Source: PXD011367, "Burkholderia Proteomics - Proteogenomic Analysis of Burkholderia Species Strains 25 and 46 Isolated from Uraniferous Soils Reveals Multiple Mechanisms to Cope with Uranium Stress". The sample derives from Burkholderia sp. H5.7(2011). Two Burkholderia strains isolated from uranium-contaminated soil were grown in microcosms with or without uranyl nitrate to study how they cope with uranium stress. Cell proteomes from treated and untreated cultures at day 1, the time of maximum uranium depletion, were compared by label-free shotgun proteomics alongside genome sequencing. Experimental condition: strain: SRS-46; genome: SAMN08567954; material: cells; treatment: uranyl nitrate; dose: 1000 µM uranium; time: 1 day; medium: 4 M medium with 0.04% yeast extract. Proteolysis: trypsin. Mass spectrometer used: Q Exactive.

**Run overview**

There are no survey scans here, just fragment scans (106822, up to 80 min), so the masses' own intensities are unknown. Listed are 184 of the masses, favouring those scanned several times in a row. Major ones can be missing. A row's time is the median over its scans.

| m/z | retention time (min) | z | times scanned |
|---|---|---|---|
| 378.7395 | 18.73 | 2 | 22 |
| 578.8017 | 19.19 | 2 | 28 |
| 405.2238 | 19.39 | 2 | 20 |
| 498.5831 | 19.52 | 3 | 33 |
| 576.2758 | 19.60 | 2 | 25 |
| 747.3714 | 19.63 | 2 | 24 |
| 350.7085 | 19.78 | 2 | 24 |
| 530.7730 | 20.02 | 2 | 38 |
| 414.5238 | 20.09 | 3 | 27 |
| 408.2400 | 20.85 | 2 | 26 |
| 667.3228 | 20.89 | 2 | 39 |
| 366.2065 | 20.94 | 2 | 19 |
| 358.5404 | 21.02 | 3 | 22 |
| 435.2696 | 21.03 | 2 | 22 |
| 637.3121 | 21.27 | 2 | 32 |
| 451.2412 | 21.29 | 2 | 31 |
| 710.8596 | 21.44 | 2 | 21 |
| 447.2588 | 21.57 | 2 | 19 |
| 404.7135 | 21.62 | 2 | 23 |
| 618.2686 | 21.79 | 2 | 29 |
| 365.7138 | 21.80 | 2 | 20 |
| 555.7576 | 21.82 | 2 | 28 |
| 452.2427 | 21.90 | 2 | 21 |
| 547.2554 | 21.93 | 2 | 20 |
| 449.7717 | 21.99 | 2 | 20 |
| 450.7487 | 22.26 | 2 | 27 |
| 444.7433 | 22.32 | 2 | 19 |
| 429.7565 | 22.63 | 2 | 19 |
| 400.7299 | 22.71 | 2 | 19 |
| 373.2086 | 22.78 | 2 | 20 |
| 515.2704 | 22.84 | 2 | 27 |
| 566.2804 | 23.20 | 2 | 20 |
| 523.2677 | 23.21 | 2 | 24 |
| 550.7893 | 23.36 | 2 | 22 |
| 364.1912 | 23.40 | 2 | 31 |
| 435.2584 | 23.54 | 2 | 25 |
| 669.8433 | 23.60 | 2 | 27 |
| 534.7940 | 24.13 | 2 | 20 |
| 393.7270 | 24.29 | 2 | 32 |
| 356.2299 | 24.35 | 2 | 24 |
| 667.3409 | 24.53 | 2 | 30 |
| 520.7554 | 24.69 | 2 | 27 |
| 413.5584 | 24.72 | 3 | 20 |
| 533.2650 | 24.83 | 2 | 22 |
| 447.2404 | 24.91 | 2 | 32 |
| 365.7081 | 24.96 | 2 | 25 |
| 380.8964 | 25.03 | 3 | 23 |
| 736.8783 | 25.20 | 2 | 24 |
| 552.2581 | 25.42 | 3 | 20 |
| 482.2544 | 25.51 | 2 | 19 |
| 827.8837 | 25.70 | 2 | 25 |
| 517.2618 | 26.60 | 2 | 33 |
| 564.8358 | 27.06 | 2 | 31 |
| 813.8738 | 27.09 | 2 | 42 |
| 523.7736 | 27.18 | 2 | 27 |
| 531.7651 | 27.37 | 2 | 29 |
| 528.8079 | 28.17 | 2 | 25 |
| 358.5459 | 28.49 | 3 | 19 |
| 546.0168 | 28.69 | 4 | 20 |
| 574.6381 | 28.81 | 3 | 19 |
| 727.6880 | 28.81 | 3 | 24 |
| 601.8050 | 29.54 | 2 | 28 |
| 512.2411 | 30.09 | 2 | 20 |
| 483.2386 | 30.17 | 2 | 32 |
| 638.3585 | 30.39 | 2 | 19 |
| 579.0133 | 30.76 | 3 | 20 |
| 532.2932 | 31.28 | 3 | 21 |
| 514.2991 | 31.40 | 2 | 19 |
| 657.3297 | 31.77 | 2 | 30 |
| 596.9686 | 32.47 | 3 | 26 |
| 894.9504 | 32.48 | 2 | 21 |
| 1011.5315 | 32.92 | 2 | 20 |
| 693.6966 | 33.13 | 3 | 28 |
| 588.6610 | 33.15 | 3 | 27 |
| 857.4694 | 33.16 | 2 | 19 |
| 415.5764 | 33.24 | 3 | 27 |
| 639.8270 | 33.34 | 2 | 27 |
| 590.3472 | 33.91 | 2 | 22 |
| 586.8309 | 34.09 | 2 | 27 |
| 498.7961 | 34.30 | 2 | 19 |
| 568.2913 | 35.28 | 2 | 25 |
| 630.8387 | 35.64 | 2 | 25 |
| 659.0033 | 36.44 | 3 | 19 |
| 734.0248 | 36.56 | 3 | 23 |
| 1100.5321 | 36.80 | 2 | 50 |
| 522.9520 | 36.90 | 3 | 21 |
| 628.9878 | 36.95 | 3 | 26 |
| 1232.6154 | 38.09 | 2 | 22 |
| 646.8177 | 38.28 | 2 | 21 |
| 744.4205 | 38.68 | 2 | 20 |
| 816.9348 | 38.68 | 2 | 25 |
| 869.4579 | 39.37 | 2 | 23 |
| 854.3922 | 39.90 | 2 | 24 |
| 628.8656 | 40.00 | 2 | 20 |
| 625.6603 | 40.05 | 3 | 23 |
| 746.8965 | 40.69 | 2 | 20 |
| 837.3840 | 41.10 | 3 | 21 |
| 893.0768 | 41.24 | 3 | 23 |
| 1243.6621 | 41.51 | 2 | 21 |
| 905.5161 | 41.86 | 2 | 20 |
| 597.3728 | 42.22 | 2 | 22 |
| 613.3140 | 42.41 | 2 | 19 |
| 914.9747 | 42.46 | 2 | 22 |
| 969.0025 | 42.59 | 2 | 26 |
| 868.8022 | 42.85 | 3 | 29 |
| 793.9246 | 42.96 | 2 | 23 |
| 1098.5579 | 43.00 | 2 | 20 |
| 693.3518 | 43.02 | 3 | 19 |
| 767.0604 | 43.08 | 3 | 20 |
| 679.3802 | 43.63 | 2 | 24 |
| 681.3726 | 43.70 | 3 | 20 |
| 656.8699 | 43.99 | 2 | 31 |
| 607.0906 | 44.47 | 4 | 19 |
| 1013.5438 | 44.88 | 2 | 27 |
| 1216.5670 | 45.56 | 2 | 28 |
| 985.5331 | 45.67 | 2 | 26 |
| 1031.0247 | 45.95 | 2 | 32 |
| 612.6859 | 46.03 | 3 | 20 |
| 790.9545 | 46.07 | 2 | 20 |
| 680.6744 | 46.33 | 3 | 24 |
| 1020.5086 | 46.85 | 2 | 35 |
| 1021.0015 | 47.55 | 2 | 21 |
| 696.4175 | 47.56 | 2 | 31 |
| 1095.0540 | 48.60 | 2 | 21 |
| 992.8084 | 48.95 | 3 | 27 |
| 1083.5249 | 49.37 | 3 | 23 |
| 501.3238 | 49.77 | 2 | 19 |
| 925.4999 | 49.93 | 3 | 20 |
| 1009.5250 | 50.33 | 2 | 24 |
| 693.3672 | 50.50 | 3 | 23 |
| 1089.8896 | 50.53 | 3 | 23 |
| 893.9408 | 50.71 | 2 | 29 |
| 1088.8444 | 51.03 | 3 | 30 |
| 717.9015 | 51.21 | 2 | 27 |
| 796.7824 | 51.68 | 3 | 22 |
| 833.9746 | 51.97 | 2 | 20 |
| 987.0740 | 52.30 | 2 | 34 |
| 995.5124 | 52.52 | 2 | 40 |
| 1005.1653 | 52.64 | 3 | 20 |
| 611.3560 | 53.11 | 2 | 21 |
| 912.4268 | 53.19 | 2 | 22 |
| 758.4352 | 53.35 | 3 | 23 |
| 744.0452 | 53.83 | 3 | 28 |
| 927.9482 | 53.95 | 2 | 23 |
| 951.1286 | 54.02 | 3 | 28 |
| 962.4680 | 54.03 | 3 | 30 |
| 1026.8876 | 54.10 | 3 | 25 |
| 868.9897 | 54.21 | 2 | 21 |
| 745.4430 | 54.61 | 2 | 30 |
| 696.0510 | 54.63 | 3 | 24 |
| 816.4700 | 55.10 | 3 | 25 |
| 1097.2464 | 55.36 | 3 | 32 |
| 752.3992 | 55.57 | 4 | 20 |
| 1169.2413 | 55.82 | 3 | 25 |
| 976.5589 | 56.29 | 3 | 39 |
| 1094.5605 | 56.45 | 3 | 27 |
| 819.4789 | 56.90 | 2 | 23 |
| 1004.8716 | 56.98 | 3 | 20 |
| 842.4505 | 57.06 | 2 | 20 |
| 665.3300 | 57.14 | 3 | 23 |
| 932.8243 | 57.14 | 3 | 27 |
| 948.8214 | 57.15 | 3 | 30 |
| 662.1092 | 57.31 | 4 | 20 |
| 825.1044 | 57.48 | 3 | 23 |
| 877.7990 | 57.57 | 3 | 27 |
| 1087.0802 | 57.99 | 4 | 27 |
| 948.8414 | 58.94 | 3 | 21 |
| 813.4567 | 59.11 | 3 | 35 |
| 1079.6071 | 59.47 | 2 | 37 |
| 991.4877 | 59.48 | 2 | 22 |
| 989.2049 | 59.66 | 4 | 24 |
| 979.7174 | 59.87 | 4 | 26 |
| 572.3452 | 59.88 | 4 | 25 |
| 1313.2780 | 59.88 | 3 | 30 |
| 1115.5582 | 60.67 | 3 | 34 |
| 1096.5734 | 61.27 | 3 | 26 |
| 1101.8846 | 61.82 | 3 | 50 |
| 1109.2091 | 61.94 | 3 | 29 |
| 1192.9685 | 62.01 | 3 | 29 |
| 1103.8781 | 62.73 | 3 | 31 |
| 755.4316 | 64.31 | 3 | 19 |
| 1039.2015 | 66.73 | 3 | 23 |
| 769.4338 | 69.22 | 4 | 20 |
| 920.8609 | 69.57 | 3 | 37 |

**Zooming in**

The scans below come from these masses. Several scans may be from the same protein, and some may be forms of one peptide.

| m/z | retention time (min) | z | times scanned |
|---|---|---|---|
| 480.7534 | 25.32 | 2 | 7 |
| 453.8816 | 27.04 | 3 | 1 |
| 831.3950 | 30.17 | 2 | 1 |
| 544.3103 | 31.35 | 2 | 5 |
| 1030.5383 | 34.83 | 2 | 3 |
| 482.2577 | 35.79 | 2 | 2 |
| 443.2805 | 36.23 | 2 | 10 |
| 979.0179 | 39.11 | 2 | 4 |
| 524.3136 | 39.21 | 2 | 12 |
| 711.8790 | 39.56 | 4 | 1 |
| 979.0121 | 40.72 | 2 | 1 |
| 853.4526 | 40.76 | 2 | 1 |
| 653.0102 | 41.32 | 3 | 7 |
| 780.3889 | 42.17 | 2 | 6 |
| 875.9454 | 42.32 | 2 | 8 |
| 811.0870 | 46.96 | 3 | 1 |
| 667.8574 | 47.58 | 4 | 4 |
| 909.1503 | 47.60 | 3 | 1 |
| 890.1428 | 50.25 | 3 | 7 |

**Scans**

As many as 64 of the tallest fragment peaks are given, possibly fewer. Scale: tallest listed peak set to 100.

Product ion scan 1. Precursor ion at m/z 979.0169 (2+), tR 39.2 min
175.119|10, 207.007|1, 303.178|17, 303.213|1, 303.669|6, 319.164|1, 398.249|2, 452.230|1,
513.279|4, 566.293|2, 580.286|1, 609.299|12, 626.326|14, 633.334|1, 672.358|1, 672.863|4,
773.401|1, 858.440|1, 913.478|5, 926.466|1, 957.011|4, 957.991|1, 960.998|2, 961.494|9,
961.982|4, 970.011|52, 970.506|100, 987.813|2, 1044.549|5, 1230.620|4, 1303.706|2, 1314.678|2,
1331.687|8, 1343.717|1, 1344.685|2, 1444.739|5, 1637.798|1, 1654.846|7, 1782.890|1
Likeliest peptide: QLRDTLGESALFPPEQR
Confidence in the match: 0.99
Protein: Uncharacterized protein (WT26_05595, A0A1B4PNS4, Burkholderia cepacia)
Peak assignments: 175.119 is y1, 303.178 is y2, 398.249 is b3, 513.279 is b4, 609.299 is y5-NH3, 626.326 is y5, 672.358 is y12++, 773.401 is y6, 858.440 is y15++, 913.478 is b8, 970.011 is p-H2O++, 970.506 is p-NH3++, 1044.549 is y9, 1230.620 is y11, 1303.706 is a12, 1314.678 is b12-NH3, 1331.687 is b12, 1343.717 is y12, 1444.739 is y13, 1637.798 is b15-NH3, 1654.846 is b15, 1782.890 is b16

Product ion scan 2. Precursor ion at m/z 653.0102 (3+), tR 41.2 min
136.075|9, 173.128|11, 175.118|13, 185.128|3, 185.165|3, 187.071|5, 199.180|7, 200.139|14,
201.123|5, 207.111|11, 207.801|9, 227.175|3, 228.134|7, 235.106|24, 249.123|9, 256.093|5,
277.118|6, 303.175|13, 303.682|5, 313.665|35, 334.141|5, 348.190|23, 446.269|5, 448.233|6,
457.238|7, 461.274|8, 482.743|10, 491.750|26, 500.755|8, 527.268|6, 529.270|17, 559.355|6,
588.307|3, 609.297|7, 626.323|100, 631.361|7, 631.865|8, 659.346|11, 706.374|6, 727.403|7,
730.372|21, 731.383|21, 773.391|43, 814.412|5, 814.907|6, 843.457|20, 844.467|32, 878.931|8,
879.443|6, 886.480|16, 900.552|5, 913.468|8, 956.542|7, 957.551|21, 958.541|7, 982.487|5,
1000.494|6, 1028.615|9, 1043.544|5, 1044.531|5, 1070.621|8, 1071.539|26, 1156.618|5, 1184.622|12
The same neutral mass as scan 1, at another charge, but 2 min later. The peaks in common include that scan's b8, y1, y2, y5 and y6.
Likeliest peptide: QLRDTLGESALFPPEQR
Confidence in the match: 0.99
Protein: Uncharacterized protein (WT26_05595, A0A1B4PNS4, Burkholderia cepacia)
Peak assignments: 175.118 is y1, 185.128 is int(AL), 187.071 is int(GE), 303.175 is y2, 313.665 is y5++, 448.233 is b8-H2O++, 457.238 is b8++, 491.750 is b9-H2O++, 500.755 is b9++, 527.268 is b10-H2O++, 529.270 is y4, 609.297 is y5-NH3, 626.323 is y5, 727.403 is b6, 773.391 is y6, 886.480 is y7, 913.468 is b8, 982.487 is b9-H2O, 1000.494 is b9, 1043.544 is a10, 1071.539 is b10, 1184.622 is b11

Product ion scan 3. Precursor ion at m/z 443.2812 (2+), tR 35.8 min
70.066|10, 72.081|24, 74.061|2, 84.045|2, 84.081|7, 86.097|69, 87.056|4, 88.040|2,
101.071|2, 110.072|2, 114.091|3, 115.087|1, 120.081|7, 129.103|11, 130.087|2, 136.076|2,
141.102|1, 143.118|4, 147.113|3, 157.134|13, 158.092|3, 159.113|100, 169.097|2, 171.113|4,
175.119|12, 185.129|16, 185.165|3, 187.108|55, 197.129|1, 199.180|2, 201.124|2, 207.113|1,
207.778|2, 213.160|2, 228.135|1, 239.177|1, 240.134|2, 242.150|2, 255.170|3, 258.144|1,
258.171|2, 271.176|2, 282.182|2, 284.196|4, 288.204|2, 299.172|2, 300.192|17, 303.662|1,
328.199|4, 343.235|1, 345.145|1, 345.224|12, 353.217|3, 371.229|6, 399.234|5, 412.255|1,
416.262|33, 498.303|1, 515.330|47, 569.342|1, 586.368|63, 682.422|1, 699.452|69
Likeliest peptide: SVLAVAGLR
Confidence in the match: 0.99
Protein: Uncharacterized protein (WT26_05595, A0A1B4PNS4, Burkholderia cepacia)
Peak assignments: 72.081 is immonium V, 86.097 is immonium L/I, 143.118 is int(AV-CO), 157.134 is int(LA-CO), 158.092 is y1-NH3, 159.113 is a2, 169.097 is b2-H2O, 171.113 is int(AV), 175.119 is y1, 185.129 is int(LA), 185.165 is int(VL-CO), 187.108 is b2, 213.160 is int(VL), 228.135 is int(VAG), 242.150 is int(AVA), 258.171 is y5++, 271.176 is y2-NH3, 282.182 is b3-H2O, 284.196 is int(VLA), 288.204 is y2, 299.172 is int(AVAG), 300.192 is b3, 328.199 is y3-NH3, 343.235 is a4, 345.224 is y3, 353.217 is b4-H2O, 371.229 is b4, 399.234 is y4-NH3, 416.262 is y4, 498.303 is y5-NH3, 515.330 is y5, 569.342 is y6-NH3, 586.368 is y6, 682.422 is y7-NH3, 699.452 is y7

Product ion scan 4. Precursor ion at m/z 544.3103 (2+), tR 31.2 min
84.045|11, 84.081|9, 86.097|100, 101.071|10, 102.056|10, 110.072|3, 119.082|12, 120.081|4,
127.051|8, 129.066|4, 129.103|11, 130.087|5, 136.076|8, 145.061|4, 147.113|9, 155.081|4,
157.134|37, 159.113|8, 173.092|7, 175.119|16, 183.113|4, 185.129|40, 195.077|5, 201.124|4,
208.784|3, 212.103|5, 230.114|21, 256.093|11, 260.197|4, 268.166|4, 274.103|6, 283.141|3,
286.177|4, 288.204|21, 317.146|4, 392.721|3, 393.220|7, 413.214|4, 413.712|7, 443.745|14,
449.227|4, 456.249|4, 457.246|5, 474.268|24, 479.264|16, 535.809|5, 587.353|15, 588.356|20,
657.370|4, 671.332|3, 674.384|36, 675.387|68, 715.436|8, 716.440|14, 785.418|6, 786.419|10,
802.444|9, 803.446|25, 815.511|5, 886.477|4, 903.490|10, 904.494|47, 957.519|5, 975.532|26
Likeliest peptide: IATQSLGELR
Confidence in the match: 0.99
Protein: Uncharacterized protein (WT26_05595, A0A1B4PNS4, Burkholderia cepacia)
Peak assignments: 84.045 is immonium E-H2O, 86.097 is immonium L/I, 101.071 is immonium Q, 102.056 is immonium E, 155.081 is int(AT-H2O), 157.134 is a2, 173.092 is int(AT), 175.119 is y1, 183.113 is int(SL-H2O), 185.129 is b2, 201.124 is int(SL), 212.103 is int(TQ-H2O), 230.114 is int(TQ), 268.166 is b3-H2O, 286.177 is b3, 288.204 is y2, 317.146 is int(TQS), 392.721 is y7-H2O++, 457.246 is y4-NH3, 474.268 is y4, 587.353 is y5, 674.384 is y6, 785.418 is y7-NH3, 802.444 is y7, 903.490 is y8

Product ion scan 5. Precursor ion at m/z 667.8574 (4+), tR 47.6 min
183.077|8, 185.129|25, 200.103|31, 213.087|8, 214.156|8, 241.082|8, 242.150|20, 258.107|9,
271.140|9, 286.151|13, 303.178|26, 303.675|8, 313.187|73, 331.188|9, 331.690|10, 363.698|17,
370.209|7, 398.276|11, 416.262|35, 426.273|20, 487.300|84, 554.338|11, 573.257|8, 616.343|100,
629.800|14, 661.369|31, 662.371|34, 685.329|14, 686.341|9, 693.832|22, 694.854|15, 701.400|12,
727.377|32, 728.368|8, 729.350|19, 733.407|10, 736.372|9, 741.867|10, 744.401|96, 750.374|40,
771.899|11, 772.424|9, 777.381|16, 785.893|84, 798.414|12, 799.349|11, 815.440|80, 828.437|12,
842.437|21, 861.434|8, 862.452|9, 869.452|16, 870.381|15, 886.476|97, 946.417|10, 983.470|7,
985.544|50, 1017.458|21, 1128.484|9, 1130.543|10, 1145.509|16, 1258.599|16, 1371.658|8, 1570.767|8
Likeliest peptide: IAQIQFAQNHYGQAIVAAQEALQR
Confidence in the match: 0.99
Protein: Uncharacterized protein (WT26_05595, A0A1B4PNS4, Burkholderia cepacia)
Peak assignments: 185.129 is b2, 200.103 is int(AQ), 214.156 is int(QI-CO), 242.150 is int(QI), 258.107 is int(QE), 271.140 is int(AAQ), 286.151 is y2-NH3, 303.178 is y2, 313.187 is b3, 363.698 is y6-H2O++, 370.209 is int(QIQ), 398.276 is a4, 416.262 is y3, 426.273 is b4, 487.300 is y4, 616.343 is y5, 686.341 is b12++, 701.400 is b6, 727.377 is y6-NH3, 741.867 is b13-NH3++, 744.401 is y6, 750.374 is b13++, 777.381 is b14-NH3++, 785.893 is b14++, 798.414 is y7-NH3, 815.440 is y7, 842.437 is b15++, 869.452 is y8-NH3, 886.476 is y8, 985.544 is y9, 1570.767 is b14

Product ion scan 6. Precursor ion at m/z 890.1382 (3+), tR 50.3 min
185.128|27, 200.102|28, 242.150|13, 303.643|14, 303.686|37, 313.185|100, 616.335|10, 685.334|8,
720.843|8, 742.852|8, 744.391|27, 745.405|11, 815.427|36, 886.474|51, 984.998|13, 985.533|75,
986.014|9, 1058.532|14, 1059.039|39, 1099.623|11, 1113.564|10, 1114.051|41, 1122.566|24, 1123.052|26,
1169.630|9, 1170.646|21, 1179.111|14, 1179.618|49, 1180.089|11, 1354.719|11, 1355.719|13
The same neutral mass as scan 5, in a different charge state, but 3 min later. Recurring here: scan 5's b2, b3, y5, y6, y7, y8 and y9.
Likeliest peptide: IAQIQFAQNHYGQAIVAAQEALQR
Confidence in the match: 0.90
Protein: Uncharacterized protein (WT26_05595, A0A1B4PNS4, Burkholderia cepacia)
Peak assignments: 185.128 is b2, 200.102 is int(AQ), 242.150 is int(QI), 313.185 is b3, 616.335 is y5, 744.391 is y6, 815.427 is y7, 886.474 is y8, 985.533 is y9, 1113.564 is y20-NH3++, 1354.719 is y13, 1355.719 is y13 isotope

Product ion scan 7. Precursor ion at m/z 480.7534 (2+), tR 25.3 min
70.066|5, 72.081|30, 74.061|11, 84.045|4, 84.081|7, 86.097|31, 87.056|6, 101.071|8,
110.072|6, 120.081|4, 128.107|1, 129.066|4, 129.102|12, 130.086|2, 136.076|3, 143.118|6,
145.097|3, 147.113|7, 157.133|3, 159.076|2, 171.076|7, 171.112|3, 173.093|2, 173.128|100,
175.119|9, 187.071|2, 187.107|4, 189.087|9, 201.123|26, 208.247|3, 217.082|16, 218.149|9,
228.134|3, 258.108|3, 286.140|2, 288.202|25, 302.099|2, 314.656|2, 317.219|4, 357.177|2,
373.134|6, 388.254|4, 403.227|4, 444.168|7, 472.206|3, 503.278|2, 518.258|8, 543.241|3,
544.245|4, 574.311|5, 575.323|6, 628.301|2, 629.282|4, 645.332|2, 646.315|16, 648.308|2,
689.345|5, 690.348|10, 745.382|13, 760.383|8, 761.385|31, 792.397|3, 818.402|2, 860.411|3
Likeliest peptide: SLADADAVAK
Confidence in the match: 0.99
Protein: Uncharacterized protein (WT26_05595, A0A1B4PNS4, Burkholderia cepacia)
Peak assignments: 72.081 is immonium V, 84.081 is immonium K-NH3, 86.097 is immonium L/I, 129.102 is y1-H2O, 130.086 is y1-NH3, 143.118 is int(AV-CO), 147.113 is y1, 159.076 is int(AD-CO), 171.112 is int(AV), 173.128 is a2, 187.071 is int(AD), 201.123 is b2, 218.149 is y2, 258.108 is int(ADA), 286.140 is int(DAV), 302.099 is int(DAD), 317.219 is y3, 357.177 is int(ADAV), 373.134 is int(ADAD), 388.254 is y4, 503.278 is y5, 689.345 is y7, 760.383 is y8

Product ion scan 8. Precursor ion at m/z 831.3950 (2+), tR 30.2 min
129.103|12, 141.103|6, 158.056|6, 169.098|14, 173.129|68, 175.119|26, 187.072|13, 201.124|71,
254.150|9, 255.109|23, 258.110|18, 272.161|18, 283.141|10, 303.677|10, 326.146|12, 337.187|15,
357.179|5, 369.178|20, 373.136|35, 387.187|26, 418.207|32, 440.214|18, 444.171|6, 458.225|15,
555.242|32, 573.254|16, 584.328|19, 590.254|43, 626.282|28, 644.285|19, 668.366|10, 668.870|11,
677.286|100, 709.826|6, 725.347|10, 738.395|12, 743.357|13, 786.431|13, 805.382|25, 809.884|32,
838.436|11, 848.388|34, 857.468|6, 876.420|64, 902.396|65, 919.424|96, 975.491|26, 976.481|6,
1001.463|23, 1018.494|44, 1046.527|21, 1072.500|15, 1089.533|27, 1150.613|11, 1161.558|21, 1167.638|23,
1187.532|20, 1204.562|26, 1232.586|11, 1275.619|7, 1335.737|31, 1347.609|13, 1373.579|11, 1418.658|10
Compared with scan 7, the neutral mass is about 701.28 Da heavier. Recurring here: scan 7's b2. Shifted by that mass: that scan's y1 to 848.388 (y7 here), y2 to 919.424 (y8 here), y3 to 1018.494 (y9 here), y4 to 1089.533 (y10 here), y5 to 1204.562 (y11 here).
Likeliest peptide: SLADADAVAK(+43.01)SGDQDR
Confidence in the match: 0.90
Protein: a variant or close relative of Uncharacterized protein (WT26_05595, A0A1B4PNS4, Burkholderia cepacia)
Peak assignments: 173.129 is a2, 175.119 is y1, 187.072 is int(AD), 201.124 is b2, 254.150 is b3-H2O, 258.110 is int(ADA), 272.161 is b3, 357.179 is int(ADAV), 369.178 is b4-H2O, 373.136 is int(ADAD), 387.187 is b4, 418.207 is y3, 440.214 is b5-H2O, 458.225 is b5, 555.242 is b6-H2O, 573.254 is b6, 590.254 is y5, 626.282 is b7-H2O, 644.285 is b7, 677.286 is y6, 725.347 is b8-H2O, 743.357 is b8, 848.388 is y7, 902.396 is y8-NH3, 919.424 is y8, 1001.463 is y9-NH3, 1018.494 is y9, 1072.500 is y10-NH3, 1089.533 is y10, 1187.532 is y11-NH3, 1204.562 is y11

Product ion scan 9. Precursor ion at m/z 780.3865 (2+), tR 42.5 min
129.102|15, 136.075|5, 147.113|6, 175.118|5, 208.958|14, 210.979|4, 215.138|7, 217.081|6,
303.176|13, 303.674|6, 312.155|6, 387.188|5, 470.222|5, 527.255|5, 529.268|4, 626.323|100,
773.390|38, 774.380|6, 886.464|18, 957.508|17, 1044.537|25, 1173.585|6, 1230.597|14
Compared with scan 2, the neutral mass is about 397.25 Da lighter. Recurring here: scan 2's y1, y2, y4, y5, y6 and y7.
Likeliest peptide: DTLGESALFPPEQR
Confidence in the match: 0.99
Protein: Uncharacterized protein (WT26_05595, A0A1B4PNS4, Burkholderia cepacia)
Peak assignments: 175.118 is y1, 215.138 is int(TL), 217.081 is b2, 303.176 is y2, 312.155 is b3-H2O, 387.188 is b4, 529.268 is y4, 626.323 is y5, 773.390 is y6, 886.464 is y7, 957.508 is y8, 1044.537 is y9, 1173.585 is y10, 1230.597 is y11

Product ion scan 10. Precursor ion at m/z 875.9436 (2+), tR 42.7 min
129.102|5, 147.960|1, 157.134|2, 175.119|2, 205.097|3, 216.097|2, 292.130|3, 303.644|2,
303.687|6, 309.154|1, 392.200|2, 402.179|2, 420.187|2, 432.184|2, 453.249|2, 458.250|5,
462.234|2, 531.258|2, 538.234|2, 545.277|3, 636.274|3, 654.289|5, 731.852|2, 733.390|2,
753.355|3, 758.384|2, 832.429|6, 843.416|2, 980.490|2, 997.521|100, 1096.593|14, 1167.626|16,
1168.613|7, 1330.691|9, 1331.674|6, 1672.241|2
Likeliest peptide: unassigned

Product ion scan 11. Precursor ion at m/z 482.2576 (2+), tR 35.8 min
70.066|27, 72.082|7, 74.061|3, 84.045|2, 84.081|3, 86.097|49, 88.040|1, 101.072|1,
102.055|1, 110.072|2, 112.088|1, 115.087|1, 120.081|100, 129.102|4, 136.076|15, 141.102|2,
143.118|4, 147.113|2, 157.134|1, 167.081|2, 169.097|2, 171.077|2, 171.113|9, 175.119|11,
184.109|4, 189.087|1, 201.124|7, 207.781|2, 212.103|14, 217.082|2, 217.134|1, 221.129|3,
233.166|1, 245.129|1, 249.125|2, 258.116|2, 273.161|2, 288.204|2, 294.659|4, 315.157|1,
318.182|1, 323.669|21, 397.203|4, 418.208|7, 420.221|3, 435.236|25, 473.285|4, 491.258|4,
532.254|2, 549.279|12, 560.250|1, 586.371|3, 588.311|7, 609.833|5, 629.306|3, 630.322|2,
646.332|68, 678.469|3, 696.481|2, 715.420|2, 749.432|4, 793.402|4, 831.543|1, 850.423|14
Likeliest peptide: LGFPNPYR
Confidence in the match: 0.99
Protein: Endoribonuclease YbeY (ybeY, A0AAU8UE55, Burkholderia ubonensis)
Peak assignments: 70.066 is immonium P, 86.097 is immonium L/I, 112.088 is immonium R-NH3, 120.081 is immonium F, 136.076 is immonium Y, 143.118 is a2, 171.113 is b2, 175.119 is y1, 184.109 is int(PN-CO), 212.103 is int(PN), 217.134 is int(FP-CO), 245.129 is int(FP), 315.157 is y5-NH3++, 318.182 is b3, 323.669 is y5++, 397.203 is y6++, 418.208 is y3-NH3, 435.236 is y3, 532.254 is y4-NH3, 549.279 is y4, 629.306 is y5-NH3, 646.332 is y5, 793.402 is y6, 850.423 is y7

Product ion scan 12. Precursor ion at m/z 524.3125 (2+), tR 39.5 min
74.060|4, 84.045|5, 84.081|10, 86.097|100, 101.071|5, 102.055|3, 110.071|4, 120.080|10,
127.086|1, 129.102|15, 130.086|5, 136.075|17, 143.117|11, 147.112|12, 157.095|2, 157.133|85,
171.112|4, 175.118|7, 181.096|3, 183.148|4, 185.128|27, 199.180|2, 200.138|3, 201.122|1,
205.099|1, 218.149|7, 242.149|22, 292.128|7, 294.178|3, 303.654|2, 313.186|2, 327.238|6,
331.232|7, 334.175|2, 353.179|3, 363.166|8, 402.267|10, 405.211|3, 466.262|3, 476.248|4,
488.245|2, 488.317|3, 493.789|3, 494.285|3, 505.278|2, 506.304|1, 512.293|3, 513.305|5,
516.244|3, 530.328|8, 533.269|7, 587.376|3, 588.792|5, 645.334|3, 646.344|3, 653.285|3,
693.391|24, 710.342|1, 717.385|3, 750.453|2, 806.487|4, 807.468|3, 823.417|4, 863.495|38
Likeliest peptide: ALGLYQALAK
Confidence in the match: 0.99
Protein: Uncharacterized protein (WT26_05595, A0A1B4PNS4, Burkholderia cepacia)
Peak assignments: 84.045 is immonium Q-NH3, 84.081 is immonium K-NH3, 86.097 is immonium L/I, 101.071 is immonium Q, 129.102 is y1-H2O, 130.086 is y1-NH3, 136.075 is immonium Y, 143.117 is int(LG-CO), 147.112 is y1, 157.133 is a2, 171.112 is int(LG), 185.128 is b2, 200.138 is y2-H2O, 201.122 is y2-NH3, 218.149 is y2, 242.149 is b3, 292.128 is int(YQ), 313.186 is int(QAL), 331.232 is y3, 334.175 is int(GLY), 363.166 is int(YQA), 402.267 is y4, 405.211 is int(LYQ), 476.248 is int(LYQA), 513.305 is y5-NH3, 530.328 is y5, 693.391 is y6, 717.385 is b7, 863.495 is y8

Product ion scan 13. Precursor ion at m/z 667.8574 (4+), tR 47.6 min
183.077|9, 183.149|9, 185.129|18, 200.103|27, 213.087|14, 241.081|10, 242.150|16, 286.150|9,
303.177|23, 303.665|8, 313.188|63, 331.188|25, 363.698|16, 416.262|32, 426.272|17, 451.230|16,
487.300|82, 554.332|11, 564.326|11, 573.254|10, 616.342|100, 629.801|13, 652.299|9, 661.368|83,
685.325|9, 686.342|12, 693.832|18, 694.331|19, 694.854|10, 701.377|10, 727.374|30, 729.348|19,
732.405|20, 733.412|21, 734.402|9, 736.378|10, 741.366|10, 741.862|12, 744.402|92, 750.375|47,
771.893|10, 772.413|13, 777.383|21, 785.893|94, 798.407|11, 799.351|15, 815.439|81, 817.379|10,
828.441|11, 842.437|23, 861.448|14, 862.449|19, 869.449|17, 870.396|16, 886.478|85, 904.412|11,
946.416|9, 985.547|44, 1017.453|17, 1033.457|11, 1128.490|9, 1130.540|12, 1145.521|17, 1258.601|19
Same precursor as scan 5 and at about the same time. Recurring here: scan 5's y2, y3, y4, y5, y6, y7, y8 and y9.
Likeliest peptide: IAQIQFAQNHYGQAIVAAQEALQR
Confidence in the match: 0.99
Protein: Uncharacterized protein (WT26_05595, A0A1B4PNS4, Burkholderia cepacia)
Peak assignments: 185.129 is b2, 200.103 is int(AQ), 242.150 is int(QI), 286.150 is y2-NH3, 303.177 is y2, 313.188 is b3, 363.698 is y6-H2O++, 416.262 is y3, 426.272 is b4, 487.300 is y4, 554.332 is b5, 616.342 is y5, 686.342 is b12++, 727.374 is y6-NH3, 741.366 is b13-H2O++, 741.862 is b13-NH3++, 744.402 is y6, 750.375 is b13++, 777.383 is b14-NH3++, 785.893 is b14++, 798.407 is y7-NH3, 815.439 is y7, 842.437 is b15++, 869.449 is y8-NH3, 886.478 is y8, 985.547 is y9

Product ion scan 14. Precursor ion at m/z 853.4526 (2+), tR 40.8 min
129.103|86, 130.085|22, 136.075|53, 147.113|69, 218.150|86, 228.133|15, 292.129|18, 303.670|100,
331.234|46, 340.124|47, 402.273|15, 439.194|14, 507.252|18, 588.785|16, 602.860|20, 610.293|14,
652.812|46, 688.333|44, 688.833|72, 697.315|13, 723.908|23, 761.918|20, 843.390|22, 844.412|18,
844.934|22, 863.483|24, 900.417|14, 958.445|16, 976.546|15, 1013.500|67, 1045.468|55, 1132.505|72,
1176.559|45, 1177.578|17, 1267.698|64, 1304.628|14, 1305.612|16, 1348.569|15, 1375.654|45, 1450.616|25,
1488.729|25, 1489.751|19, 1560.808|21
Compared with scan 12, this peptide measures about 658.28 Da heavier. Shared peaks include scan 12's y1, y2, y3, y4 and y8. Shifted by that mass: scan 12's b2 to 843.390 (b8 here), b3 to 900.417 (b9 here), b7 to 1375.654 (b13 here).
Likeliest peptide: SGDQDRALGLYQALAK
Confidence in the match: 0.99
Protein: a variant or close relative of Uncharacterized protein (WT26_05595, A0A1B4PNS4, Burkholderia cepacia)
Peak assignments: 129.103 is y1-H2O, 130.085 is y1-NH3, 136.075 is immonium Y, 147.113 is y1, 218.150 is y2, 292.129 is int(YQ), 331.234 is y3, 402.273 is y4, 507.252 is b10++, 588.785 is b11++, 652.812 is b12++, 688.333 is b13++, 688.833 is b13++ isotope, 723.908 is y13++, 843.390 is b8, 844.934 is p-NH3++, 863.483 is y8, 900.417 is b9, 1013.500 is b10, 1176.559 is b11, 1304.628 is b12, 1375.654 is b13, 1488.729 is b14

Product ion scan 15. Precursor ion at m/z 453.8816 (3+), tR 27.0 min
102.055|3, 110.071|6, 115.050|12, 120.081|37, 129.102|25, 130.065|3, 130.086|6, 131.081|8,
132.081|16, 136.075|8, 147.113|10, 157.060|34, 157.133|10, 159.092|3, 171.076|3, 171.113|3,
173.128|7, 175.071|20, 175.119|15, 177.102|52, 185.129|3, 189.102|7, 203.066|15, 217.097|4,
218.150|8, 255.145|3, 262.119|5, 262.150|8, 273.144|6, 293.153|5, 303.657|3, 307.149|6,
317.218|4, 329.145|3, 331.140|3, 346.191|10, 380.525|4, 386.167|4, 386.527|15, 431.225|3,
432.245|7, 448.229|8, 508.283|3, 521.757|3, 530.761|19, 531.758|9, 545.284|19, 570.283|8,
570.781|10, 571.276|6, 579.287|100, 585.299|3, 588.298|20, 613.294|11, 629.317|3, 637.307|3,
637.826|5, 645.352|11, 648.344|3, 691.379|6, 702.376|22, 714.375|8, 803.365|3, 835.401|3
Likeliest peptide: SDPTREEPWSR
Confidence in the match: 0.99
Protein: Uncharacterized protein (WT26_05595, A0A1B4PNS4, Burkholderia cepacia)
Peak assignments: 102.055 is immonium E, 159.092 is immonium W, 175.071 is a2, 175.119 is y1, 203.066 is b2, 262.150 is y2, 273.144 is y4++, 386.527 is y9+++, 448.229 is y3, 521.757 is y8-H2O++, 530.761 is y8++, 545.284 is y4, 570.283 is y9-H2O++, 570.781 is y9-H2O++ isotope, 579.287 is y9++, 613.294 is int(PTREE), 803.365 is y6

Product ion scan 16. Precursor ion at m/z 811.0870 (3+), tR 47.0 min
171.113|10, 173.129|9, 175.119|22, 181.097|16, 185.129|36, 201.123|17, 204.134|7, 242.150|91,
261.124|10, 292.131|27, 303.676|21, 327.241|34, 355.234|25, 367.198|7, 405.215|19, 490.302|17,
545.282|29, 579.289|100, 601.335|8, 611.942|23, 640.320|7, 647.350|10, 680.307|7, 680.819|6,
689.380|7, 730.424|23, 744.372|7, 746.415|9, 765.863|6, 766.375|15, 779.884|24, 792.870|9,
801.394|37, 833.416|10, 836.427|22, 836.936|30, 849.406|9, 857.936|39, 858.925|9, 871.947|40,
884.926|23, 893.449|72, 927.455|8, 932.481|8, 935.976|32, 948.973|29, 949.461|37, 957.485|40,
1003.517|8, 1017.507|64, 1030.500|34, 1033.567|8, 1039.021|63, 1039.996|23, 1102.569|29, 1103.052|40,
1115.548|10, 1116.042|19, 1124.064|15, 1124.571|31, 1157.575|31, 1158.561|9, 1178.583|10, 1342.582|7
Compared with scan 15, this peptide measures about 1071.62 Da heavier. Recurring here: that scan's y1, y4 and y9++.
Likeliest peptide: ALGLYQALAK(+43.01)SDPTREEPWSR
Confidence in the match: 0.85
Protein: Uncharacterized protein (WT26_05595, A0A1B4PNS4, Burkholderia cepacia)
Peak assignments: 171.113 is int(LG), 175.119 is y1, 185.129 is b2, 242.150 is b3, 292.131 is int(YQ), 327.241 is a4, 355.234 is b4, 405.215 is int(LYQ), 545.282 is y4, 579.289 is y9++, 680.307 is y11++, 765.863 is y12++, 792.870 is y13-NH3++, 801.394 is y13++, 849.406 is y14-NH3++, 857.936 is y14++, 884.926 is y15-NH3++, 893.449 is y15++, 948.973 is y16-NH3++, 957.485 is y16++, 1030.500 is y17-NH3++, 1039.021 is y17++, 1115.548 is y19-NH3++, 1116.042 is y19-NH3++ isotope, 1124.064 is y19++, 1124.571 is y19++ isotope, 1157.575 is y9, 1342.582 is y11-NH3

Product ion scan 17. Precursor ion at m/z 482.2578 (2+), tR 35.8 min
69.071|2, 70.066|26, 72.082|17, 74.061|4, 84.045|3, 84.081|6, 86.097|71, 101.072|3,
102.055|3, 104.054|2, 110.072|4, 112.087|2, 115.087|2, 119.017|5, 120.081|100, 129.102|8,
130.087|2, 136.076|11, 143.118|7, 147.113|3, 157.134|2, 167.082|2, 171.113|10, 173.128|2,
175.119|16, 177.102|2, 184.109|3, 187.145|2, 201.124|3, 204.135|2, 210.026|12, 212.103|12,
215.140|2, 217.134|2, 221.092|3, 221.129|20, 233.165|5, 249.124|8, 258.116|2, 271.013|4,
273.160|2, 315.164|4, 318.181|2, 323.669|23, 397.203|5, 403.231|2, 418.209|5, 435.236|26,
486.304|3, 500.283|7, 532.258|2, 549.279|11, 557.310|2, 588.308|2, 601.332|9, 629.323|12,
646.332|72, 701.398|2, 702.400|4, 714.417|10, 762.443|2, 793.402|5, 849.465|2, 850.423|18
Same precursor as scan 11 and at about the same time. Recurring here: that scan's y1, y3, y4, y5, y5++, y6, y6++ and y7.
Likeliest peptide: LGFPNPYR
Confidence in the match: 0.99
Protein: Endoribonuclease YbeY (ybeY, A0AAU8UE55, Burkholderia ubonensis)
Peak assignments: 70.066 is immonium P, 86.097 is immonium L/I, 112.087 is immonium R-NH3, 120.081 is immonium F, 136.076 is immonium Y, 143.118 is a2, 171.113 is b2, 175.119 is y1, 184.109 is int(PN-CO), 212.103 is int(PN), 318.181 is b3, 323.669 is y5++, 397.203 is y6++, 418.209 is y3-NH3, 435.236 is y3, 532.258 is y4-NH3, 549.279 is y4, 646.332 is y5, 793.402 is y6, 850.423 is y7

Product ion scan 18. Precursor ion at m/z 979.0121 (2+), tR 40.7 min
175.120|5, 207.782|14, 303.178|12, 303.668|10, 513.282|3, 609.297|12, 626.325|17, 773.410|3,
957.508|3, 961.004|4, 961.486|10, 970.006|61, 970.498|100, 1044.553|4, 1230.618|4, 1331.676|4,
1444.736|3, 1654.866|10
Same neutral mass as scan 2, in a different charge state and at about the same time. The peaks in common include scan 2's y1, y2 and y5.
Likeliest peptide: QLRDTLGESALFPPEQR
Confidence in the match: 0.90
Protein: Uncharacterized protein (WT26_05595, A0A1B4PNS4, Burkholderia cepacia)
Peak assignments: 175.120 is y1, 303.178 is y2, 513.282 is b4, 609.297 is y5-NH3, 626.325 is y5, 957.508 is y8, 970.006 is p-H2O++, 970.498 is p-NH3++, 1044.553 is y9, 1230.618 is y11, 1331.676 is b12, 1444.736 is y13, 1654.866 is b15

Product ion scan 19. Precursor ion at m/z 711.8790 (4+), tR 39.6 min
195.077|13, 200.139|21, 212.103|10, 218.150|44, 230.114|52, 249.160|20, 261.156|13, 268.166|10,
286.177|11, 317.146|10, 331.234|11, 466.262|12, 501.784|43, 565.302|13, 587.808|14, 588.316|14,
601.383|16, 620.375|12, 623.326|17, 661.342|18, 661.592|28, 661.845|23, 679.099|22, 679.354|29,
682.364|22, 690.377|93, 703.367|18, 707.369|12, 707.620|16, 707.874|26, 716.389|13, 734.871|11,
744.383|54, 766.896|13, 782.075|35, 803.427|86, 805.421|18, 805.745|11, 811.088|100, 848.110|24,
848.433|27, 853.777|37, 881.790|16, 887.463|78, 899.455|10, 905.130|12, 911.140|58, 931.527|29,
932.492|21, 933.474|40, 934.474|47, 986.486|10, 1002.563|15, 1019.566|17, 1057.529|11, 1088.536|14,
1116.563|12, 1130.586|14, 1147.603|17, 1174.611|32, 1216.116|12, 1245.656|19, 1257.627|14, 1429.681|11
Likeliest peptide: IATQSLGELRQDSSLAGDAKSDAQALAK
Confidence in the match: 0.99
Protein: a variant or close relative of Uncharacterized protein (WT26_05595, A0A1B4PNS4, Burkholderia cepacia)
Peak assignments: 200.139 is y2-H2O, 212.103 is int(TQ-H2O), 218.150 is y2, 230.114 is int(TQ), 268.166 is b3-H2O, 286.177 is b3, 317.146 is int(TQS), 331.234 is y3, 466.262 is y9++, 501.784 is y10++, 587.808 is y12++, 623.326 is y13++, 682.364 is y20+++, 707.369 is p-H2O++++, 707.620 is p-NH3++++, 707.874 is p-NH3++++ isotope, 716.389 is y7, 734.871 is b14-H2O++, 744.383 is y22+++, 766.896 is y16++, 782.075 is y23+++, 803.427 is y8, 811.088 is y24+++, 853.777 is y25+++, 887.463 is y26+++, 911.140 is y27+++, 931.527 is y9, 1002.563 is y10, 1174.611 is y12, 1216.116 is y24++, 1245.656 is y13, 1257.627 is b25++

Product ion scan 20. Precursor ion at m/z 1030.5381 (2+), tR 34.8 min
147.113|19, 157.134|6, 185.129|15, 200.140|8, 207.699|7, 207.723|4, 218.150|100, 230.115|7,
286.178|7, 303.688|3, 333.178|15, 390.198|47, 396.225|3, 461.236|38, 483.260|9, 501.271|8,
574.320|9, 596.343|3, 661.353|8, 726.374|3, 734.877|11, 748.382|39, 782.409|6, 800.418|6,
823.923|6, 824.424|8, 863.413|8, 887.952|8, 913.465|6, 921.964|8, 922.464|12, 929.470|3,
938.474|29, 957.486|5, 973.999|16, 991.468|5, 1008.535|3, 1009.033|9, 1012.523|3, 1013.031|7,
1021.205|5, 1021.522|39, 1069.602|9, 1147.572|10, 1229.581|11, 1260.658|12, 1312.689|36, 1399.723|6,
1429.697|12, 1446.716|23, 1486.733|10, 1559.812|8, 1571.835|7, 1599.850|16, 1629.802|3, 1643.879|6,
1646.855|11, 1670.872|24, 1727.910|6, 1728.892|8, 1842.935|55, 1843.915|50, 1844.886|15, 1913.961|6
Against scan 19, the neutral mass is about 784.43 Da lighter. The peaks in common include that scan's b3 and y2. Shifted by that mass, divided by the ion's charge: scan 19's y13 to 461.236 (y5 here), y24++ to 823.923 (y16++ here).
Likeliest peptide: IATQSLGELRQDSSLAGDAK
Confidence in the match: 0.99
Protein: a variant or close relative of Uncharacterized protein (WT26_05595, A0A1B4PNS4, Burkholderia cepacia)
Peak assignments: 147.113 is y1, 157.134 is a2, 185.129 is b2, 200.140 is y2-H2O, 218.150 is y2, 230.115 is int(TQ), 286.178 is b3, 333.178 is y3, 390.198 is y4, 396.225 is b4-H2O, 461.236 is y5, 483.260 is b5-H2O, 501.271 is b5, 574.320 is y6, 596.343 is b6-H2O, 661.353 is y7, 734.877 is b14-H2O++, 748.382 is y8, 782.409 is b8-H2O, 800.418 is b8, 823.923 is y16++, 824.424 is y16++ isotope, 863.413 is y9, 887.952 is y17++, 921.964 is b18++, 922.464 is b18++ isotope, 929.470 is y18-H2O++, 938.474 is y18++, 957.486 is b19++, 973.999 is y19++, 991.468 is y10, 1021.522 is p-H2O++, 1069.602 is b10, 1147.572 is y11, 1260.658 is y12, 1312.689 is b12, 1399.723 is b13, 1429.697 is y14-NH3, 1446.716 is y14, 1559.812 is y15, 1571.835 is a15, 1599.850 is b15, 1629.802 is y16-NH3, 1646.855 is y16, 1670.872 is b16, 1727.910 is b17, 1842.935 is b18, 1913.961 is b19

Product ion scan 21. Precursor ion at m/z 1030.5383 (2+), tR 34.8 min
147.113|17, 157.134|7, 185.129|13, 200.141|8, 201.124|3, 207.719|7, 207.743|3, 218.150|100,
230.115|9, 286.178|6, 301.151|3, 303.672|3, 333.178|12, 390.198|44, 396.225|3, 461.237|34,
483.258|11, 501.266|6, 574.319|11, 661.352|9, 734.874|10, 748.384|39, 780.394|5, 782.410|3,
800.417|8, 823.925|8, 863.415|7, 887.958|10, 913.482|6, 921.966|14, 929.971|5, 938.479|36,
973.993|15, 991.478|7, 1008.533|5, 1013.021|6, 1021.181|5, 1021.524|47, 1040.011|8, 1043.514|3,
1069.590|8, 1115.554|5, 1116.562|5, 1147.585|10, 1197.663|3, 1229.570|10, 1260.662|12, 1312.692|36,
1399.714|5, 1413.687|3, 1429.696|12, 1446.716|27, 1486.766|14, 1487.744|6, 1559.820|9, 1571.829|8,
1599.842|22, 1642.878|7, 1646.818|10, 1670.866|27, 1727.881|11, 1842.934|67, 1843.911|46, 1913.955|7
The same precursor as scan 20 and at about the same time. The peaks in common include that scan's y11, y12, y14, y15, y16++, y17++, y18++ and y19++.
Likeliest peptide: IATQSLGELRQDSSLAGDAK
Confidence in the match: 0.99
Protein: a variant or close relative of Uncharacterized protein (WT26_05595, A0A1B4PNS4, Burkholderia cepacia)
Peak assignments: 147.113 is y1, 157.134 is a2, 185.129 is b2, 200.141 is y2-H2O, 201.124 is y2-NH3, 218.150 is y2, 230.115 is int(TQ), 286.178 is b3, 301.151 is int(ATQ), 333.178 is y3, 390.198 is y4, 396.225 is b4-H2O, 461.237 is y5, 483.258 is b5-H2O, 501.266 is b5, 574.319 is y6, 661.352 is y7, 734.874 is b14-H2O++, 748.384 is y8, 780.394 is y15++, 782.410 is b8-H2O, 800.417 is b8, 823.925 is y16++, 863.415 is y9, 887.958 is y17++, 921.966 is b18++, 929.971 is y18-NH3++, 938.479 is y18++, 973.993 is y19++, 991.478 is y10, 1021.524 is p-H2O++, 1069.590 is b10, 1147.585 is y11, 1197.663 is b11, 1260.662 is y12, 1312.692 is b12, 1399.714 is b13, 1429.696 is y14-NH3, 1446.716 is y14, 1486.766 is b14, 1559.820 is y15, 1599.842 is b15, 1642.878 is a16, 1646.818 is y16, 1670.866 is b16, 1727.881 is b17, 1842.934 is b18, 1913.955 is b19

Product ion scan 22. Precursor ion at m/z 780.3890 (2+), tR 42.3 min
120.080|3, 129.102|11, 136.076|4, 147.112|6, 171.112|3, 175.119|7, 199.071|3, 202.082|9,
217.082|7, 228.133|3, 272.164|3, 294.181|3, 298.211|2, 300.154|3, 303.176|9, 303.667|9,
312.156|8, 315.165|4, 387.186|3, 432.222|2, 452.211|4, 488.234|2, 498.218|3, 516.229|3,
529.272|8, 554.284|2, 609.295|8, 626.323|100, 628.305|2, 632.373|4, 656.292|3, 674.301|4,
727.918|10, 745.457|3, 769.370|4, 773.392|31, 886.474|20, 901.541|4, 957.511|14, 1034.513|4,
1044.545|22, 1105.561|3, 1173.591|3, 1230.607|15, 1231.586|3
Same precursor as scan 9 and at about the same time. The peaks in common include scan 9's y4, y5, y6, y7, y8, y9, y10 and y11.
Likeliest peptide: DTLGESALFPPEQR
Confidence in the match: 0.99
Protein: Uncharacterized protein (WT26_05595, A0A1B4PNS4, Burkholderia cepacia)
Peak assignments: 120.080 is immonium F, 171.112 is int(LG), 175.119 is y1, 199.071 is b2-H2O, 217.082 is b2, 300.154 is int(LGE), 303.176 is y2, 312.156 is b3-H2O, 387.186 is b4, 432.222 is y3, 452.211 is int(PPEQ), 488.234 is a5, 498.218 is b5-H2O, 516.229 is b5, 529.272 is y4, 609.295 is y5-NH3, 626.323 is y5, 656.292 is b7-H2O, 674.301 is b7, 769.370 is b8-H2O, 773.392 is y6, 886.474 is y7, 957.511 is y8, 1044.545 is y9, 1173.591 is y10, 1230.607 is y11

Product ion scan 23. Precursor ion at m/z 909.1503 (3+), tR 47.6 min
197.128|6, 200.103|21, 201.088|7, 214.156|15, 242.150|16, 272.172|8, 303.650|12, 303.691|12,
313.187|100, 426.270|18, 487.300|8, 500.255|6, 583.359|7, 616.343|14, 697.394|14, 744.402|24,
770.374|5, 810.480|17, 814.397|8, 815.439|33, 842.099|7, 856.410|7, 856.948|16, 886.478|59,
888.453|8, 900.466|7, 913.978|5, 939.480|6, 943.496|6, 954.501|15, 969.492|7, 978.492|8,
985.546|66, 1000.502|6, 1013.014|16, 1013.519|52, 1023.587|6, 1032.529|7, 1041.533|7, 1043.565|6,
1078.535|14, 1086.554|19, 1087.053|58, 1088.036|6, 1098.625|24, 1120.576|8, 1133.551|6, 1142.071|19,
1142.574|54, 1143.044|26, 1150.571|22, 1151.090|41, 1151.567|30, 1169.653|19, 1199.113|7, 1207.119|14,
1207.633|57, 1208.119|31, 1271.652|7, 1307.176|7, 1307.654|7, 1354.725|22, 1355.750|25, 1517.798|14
Against scan 5, the neutral mass is about 57.03 Da heavier. The peaks in common include that scan's b3, b4, y4, y5, y6, y7, y8 and y9. Shifted by that mass, divided by the ion's charge: that scan's b14++ to 814.397.
Likeliest peptide: IAQIQFAQNH(+57.02)YGQAIVAAQEALQR
Confidence in the match: 0.70
Protein: Uncharacterized protein (WT26_05595, A0A1B4PNS4, Burkholderia cepacia), if the peptide is right
Peak assignments: 200.103 is int(AQ), 201.088 is int(EA), 214.156 is int(QI-CO), 242.150 is int(QI), 313.187 is b3, 426.270 is b4, 487.300 is y4, 616.343 is y5, 744.402 is y6, 770.374 is b13-NH3++, 814.397 is b14++, 815.439 is y7, 886.478 is y8, 985.546 is y9, 1013.014 is y18++, 1086.554 is y19++, 1098.625 is y10, 1142.071 is y20-NH3++, 1150.571 is y20++, 1169.653 is y11, 1207.119 is y21++, 1354.725 is y13, 1517.798 is y14

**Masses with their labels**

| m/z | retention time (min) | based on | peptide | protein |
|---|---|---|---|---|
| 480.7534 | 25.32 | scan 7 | SLADADAVAK | Uncharacterized protein (A0A1B4PNS4) |
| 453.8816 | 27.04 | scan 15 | SDPTREEPWSR | Uncharacterized protein (A0A1B4PNS4) |
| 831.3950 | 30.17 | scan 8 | SLADADAVAK(+43.01)SGDQDR | a variant or close relative of Uncharacterized protein (A0A1B4PNS4) |
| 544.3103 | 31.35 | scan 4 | IATQSLGELR | Uncharacterized protein (A0A1B4PNS4) |
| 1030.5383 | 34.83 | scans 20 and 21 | IATQSLGELRQDSSLAGDAK | a variant or close relative of Uncharacterized protein (A0A1B4PNS4) |
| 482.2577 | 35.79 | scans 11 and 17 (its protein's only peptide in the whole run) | LGFPNPYR | ybeY (rests on one peptide) |
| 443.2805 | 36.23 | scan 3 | SVLAVAGLR | Uncharacterized protein (A0A1B4PNS4) |
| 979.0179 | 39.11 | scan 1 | QLRDTLGESALFPPEQR | Uncharacterized protein (A0A1B4PNS4) |
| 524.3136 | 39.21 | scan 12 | ALGLYQALAK | Uncharacterized protein (A0A1B4PNS4) |
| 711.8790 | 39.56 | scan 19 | IATQSLGELRQDSSLAGDAKSDAQALAK | a variant or close relative of Uncharacterized protein (A0A1B4PNS4) |
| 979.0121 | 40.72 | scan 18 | QLRDTLGESALFPPEQR | Uncharacterized protein (A0A1B4PNS4) |
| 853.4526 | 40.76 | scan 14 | SGDQDRALGLYQALAK | a variant or close relative of Uncharacterized protein (A0A1B4PNS4) |
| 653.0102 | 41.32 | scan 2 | QLRDTLGESALFPPEQR | Uncharacterized protein (A0A1B4PNS4) |
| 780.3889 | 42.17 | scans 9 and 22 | DTLGESALFPPEQR | Uncharacterized protein (A0A1B4PNS4) |
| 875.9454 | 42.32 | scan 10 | not assigned | - |
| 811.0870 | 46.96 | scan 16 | ALGLYQALAK(+43.01)SDPTREEPWSR | Uncharacterized protein (A0A1B4PNS4) |
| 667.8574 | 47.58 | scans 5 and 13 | IAQIQFAQNHYGQAIVAAQEALQR | Uncharacterized protein (A0A1B4PNS4) |
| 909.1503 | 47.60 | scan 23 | IAQIQFAQNH(+57.02)YGQAIVAAQEALQR (uncertain) | Uncharacterized protein (A0A1B4PNS4), if the peptide is right |
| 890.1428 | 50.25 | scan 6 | IAQIQFAQNHYGQAIVAAQEALQR | Uncharacterized protein (A0A1B4PNS4) |

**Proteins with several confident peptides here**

- Scans 1, 2, 3, 4, 5, 6, 7, 8, 9, 12, 13, 14, 15, 16, 18, 19, 20, 21 and 22: 13 peptides of Uncharacterized protein (WT26_05595, A0A1B4PNS4, Burkholderia cepacia) or of its close relatives. Scan 23 may belong here too.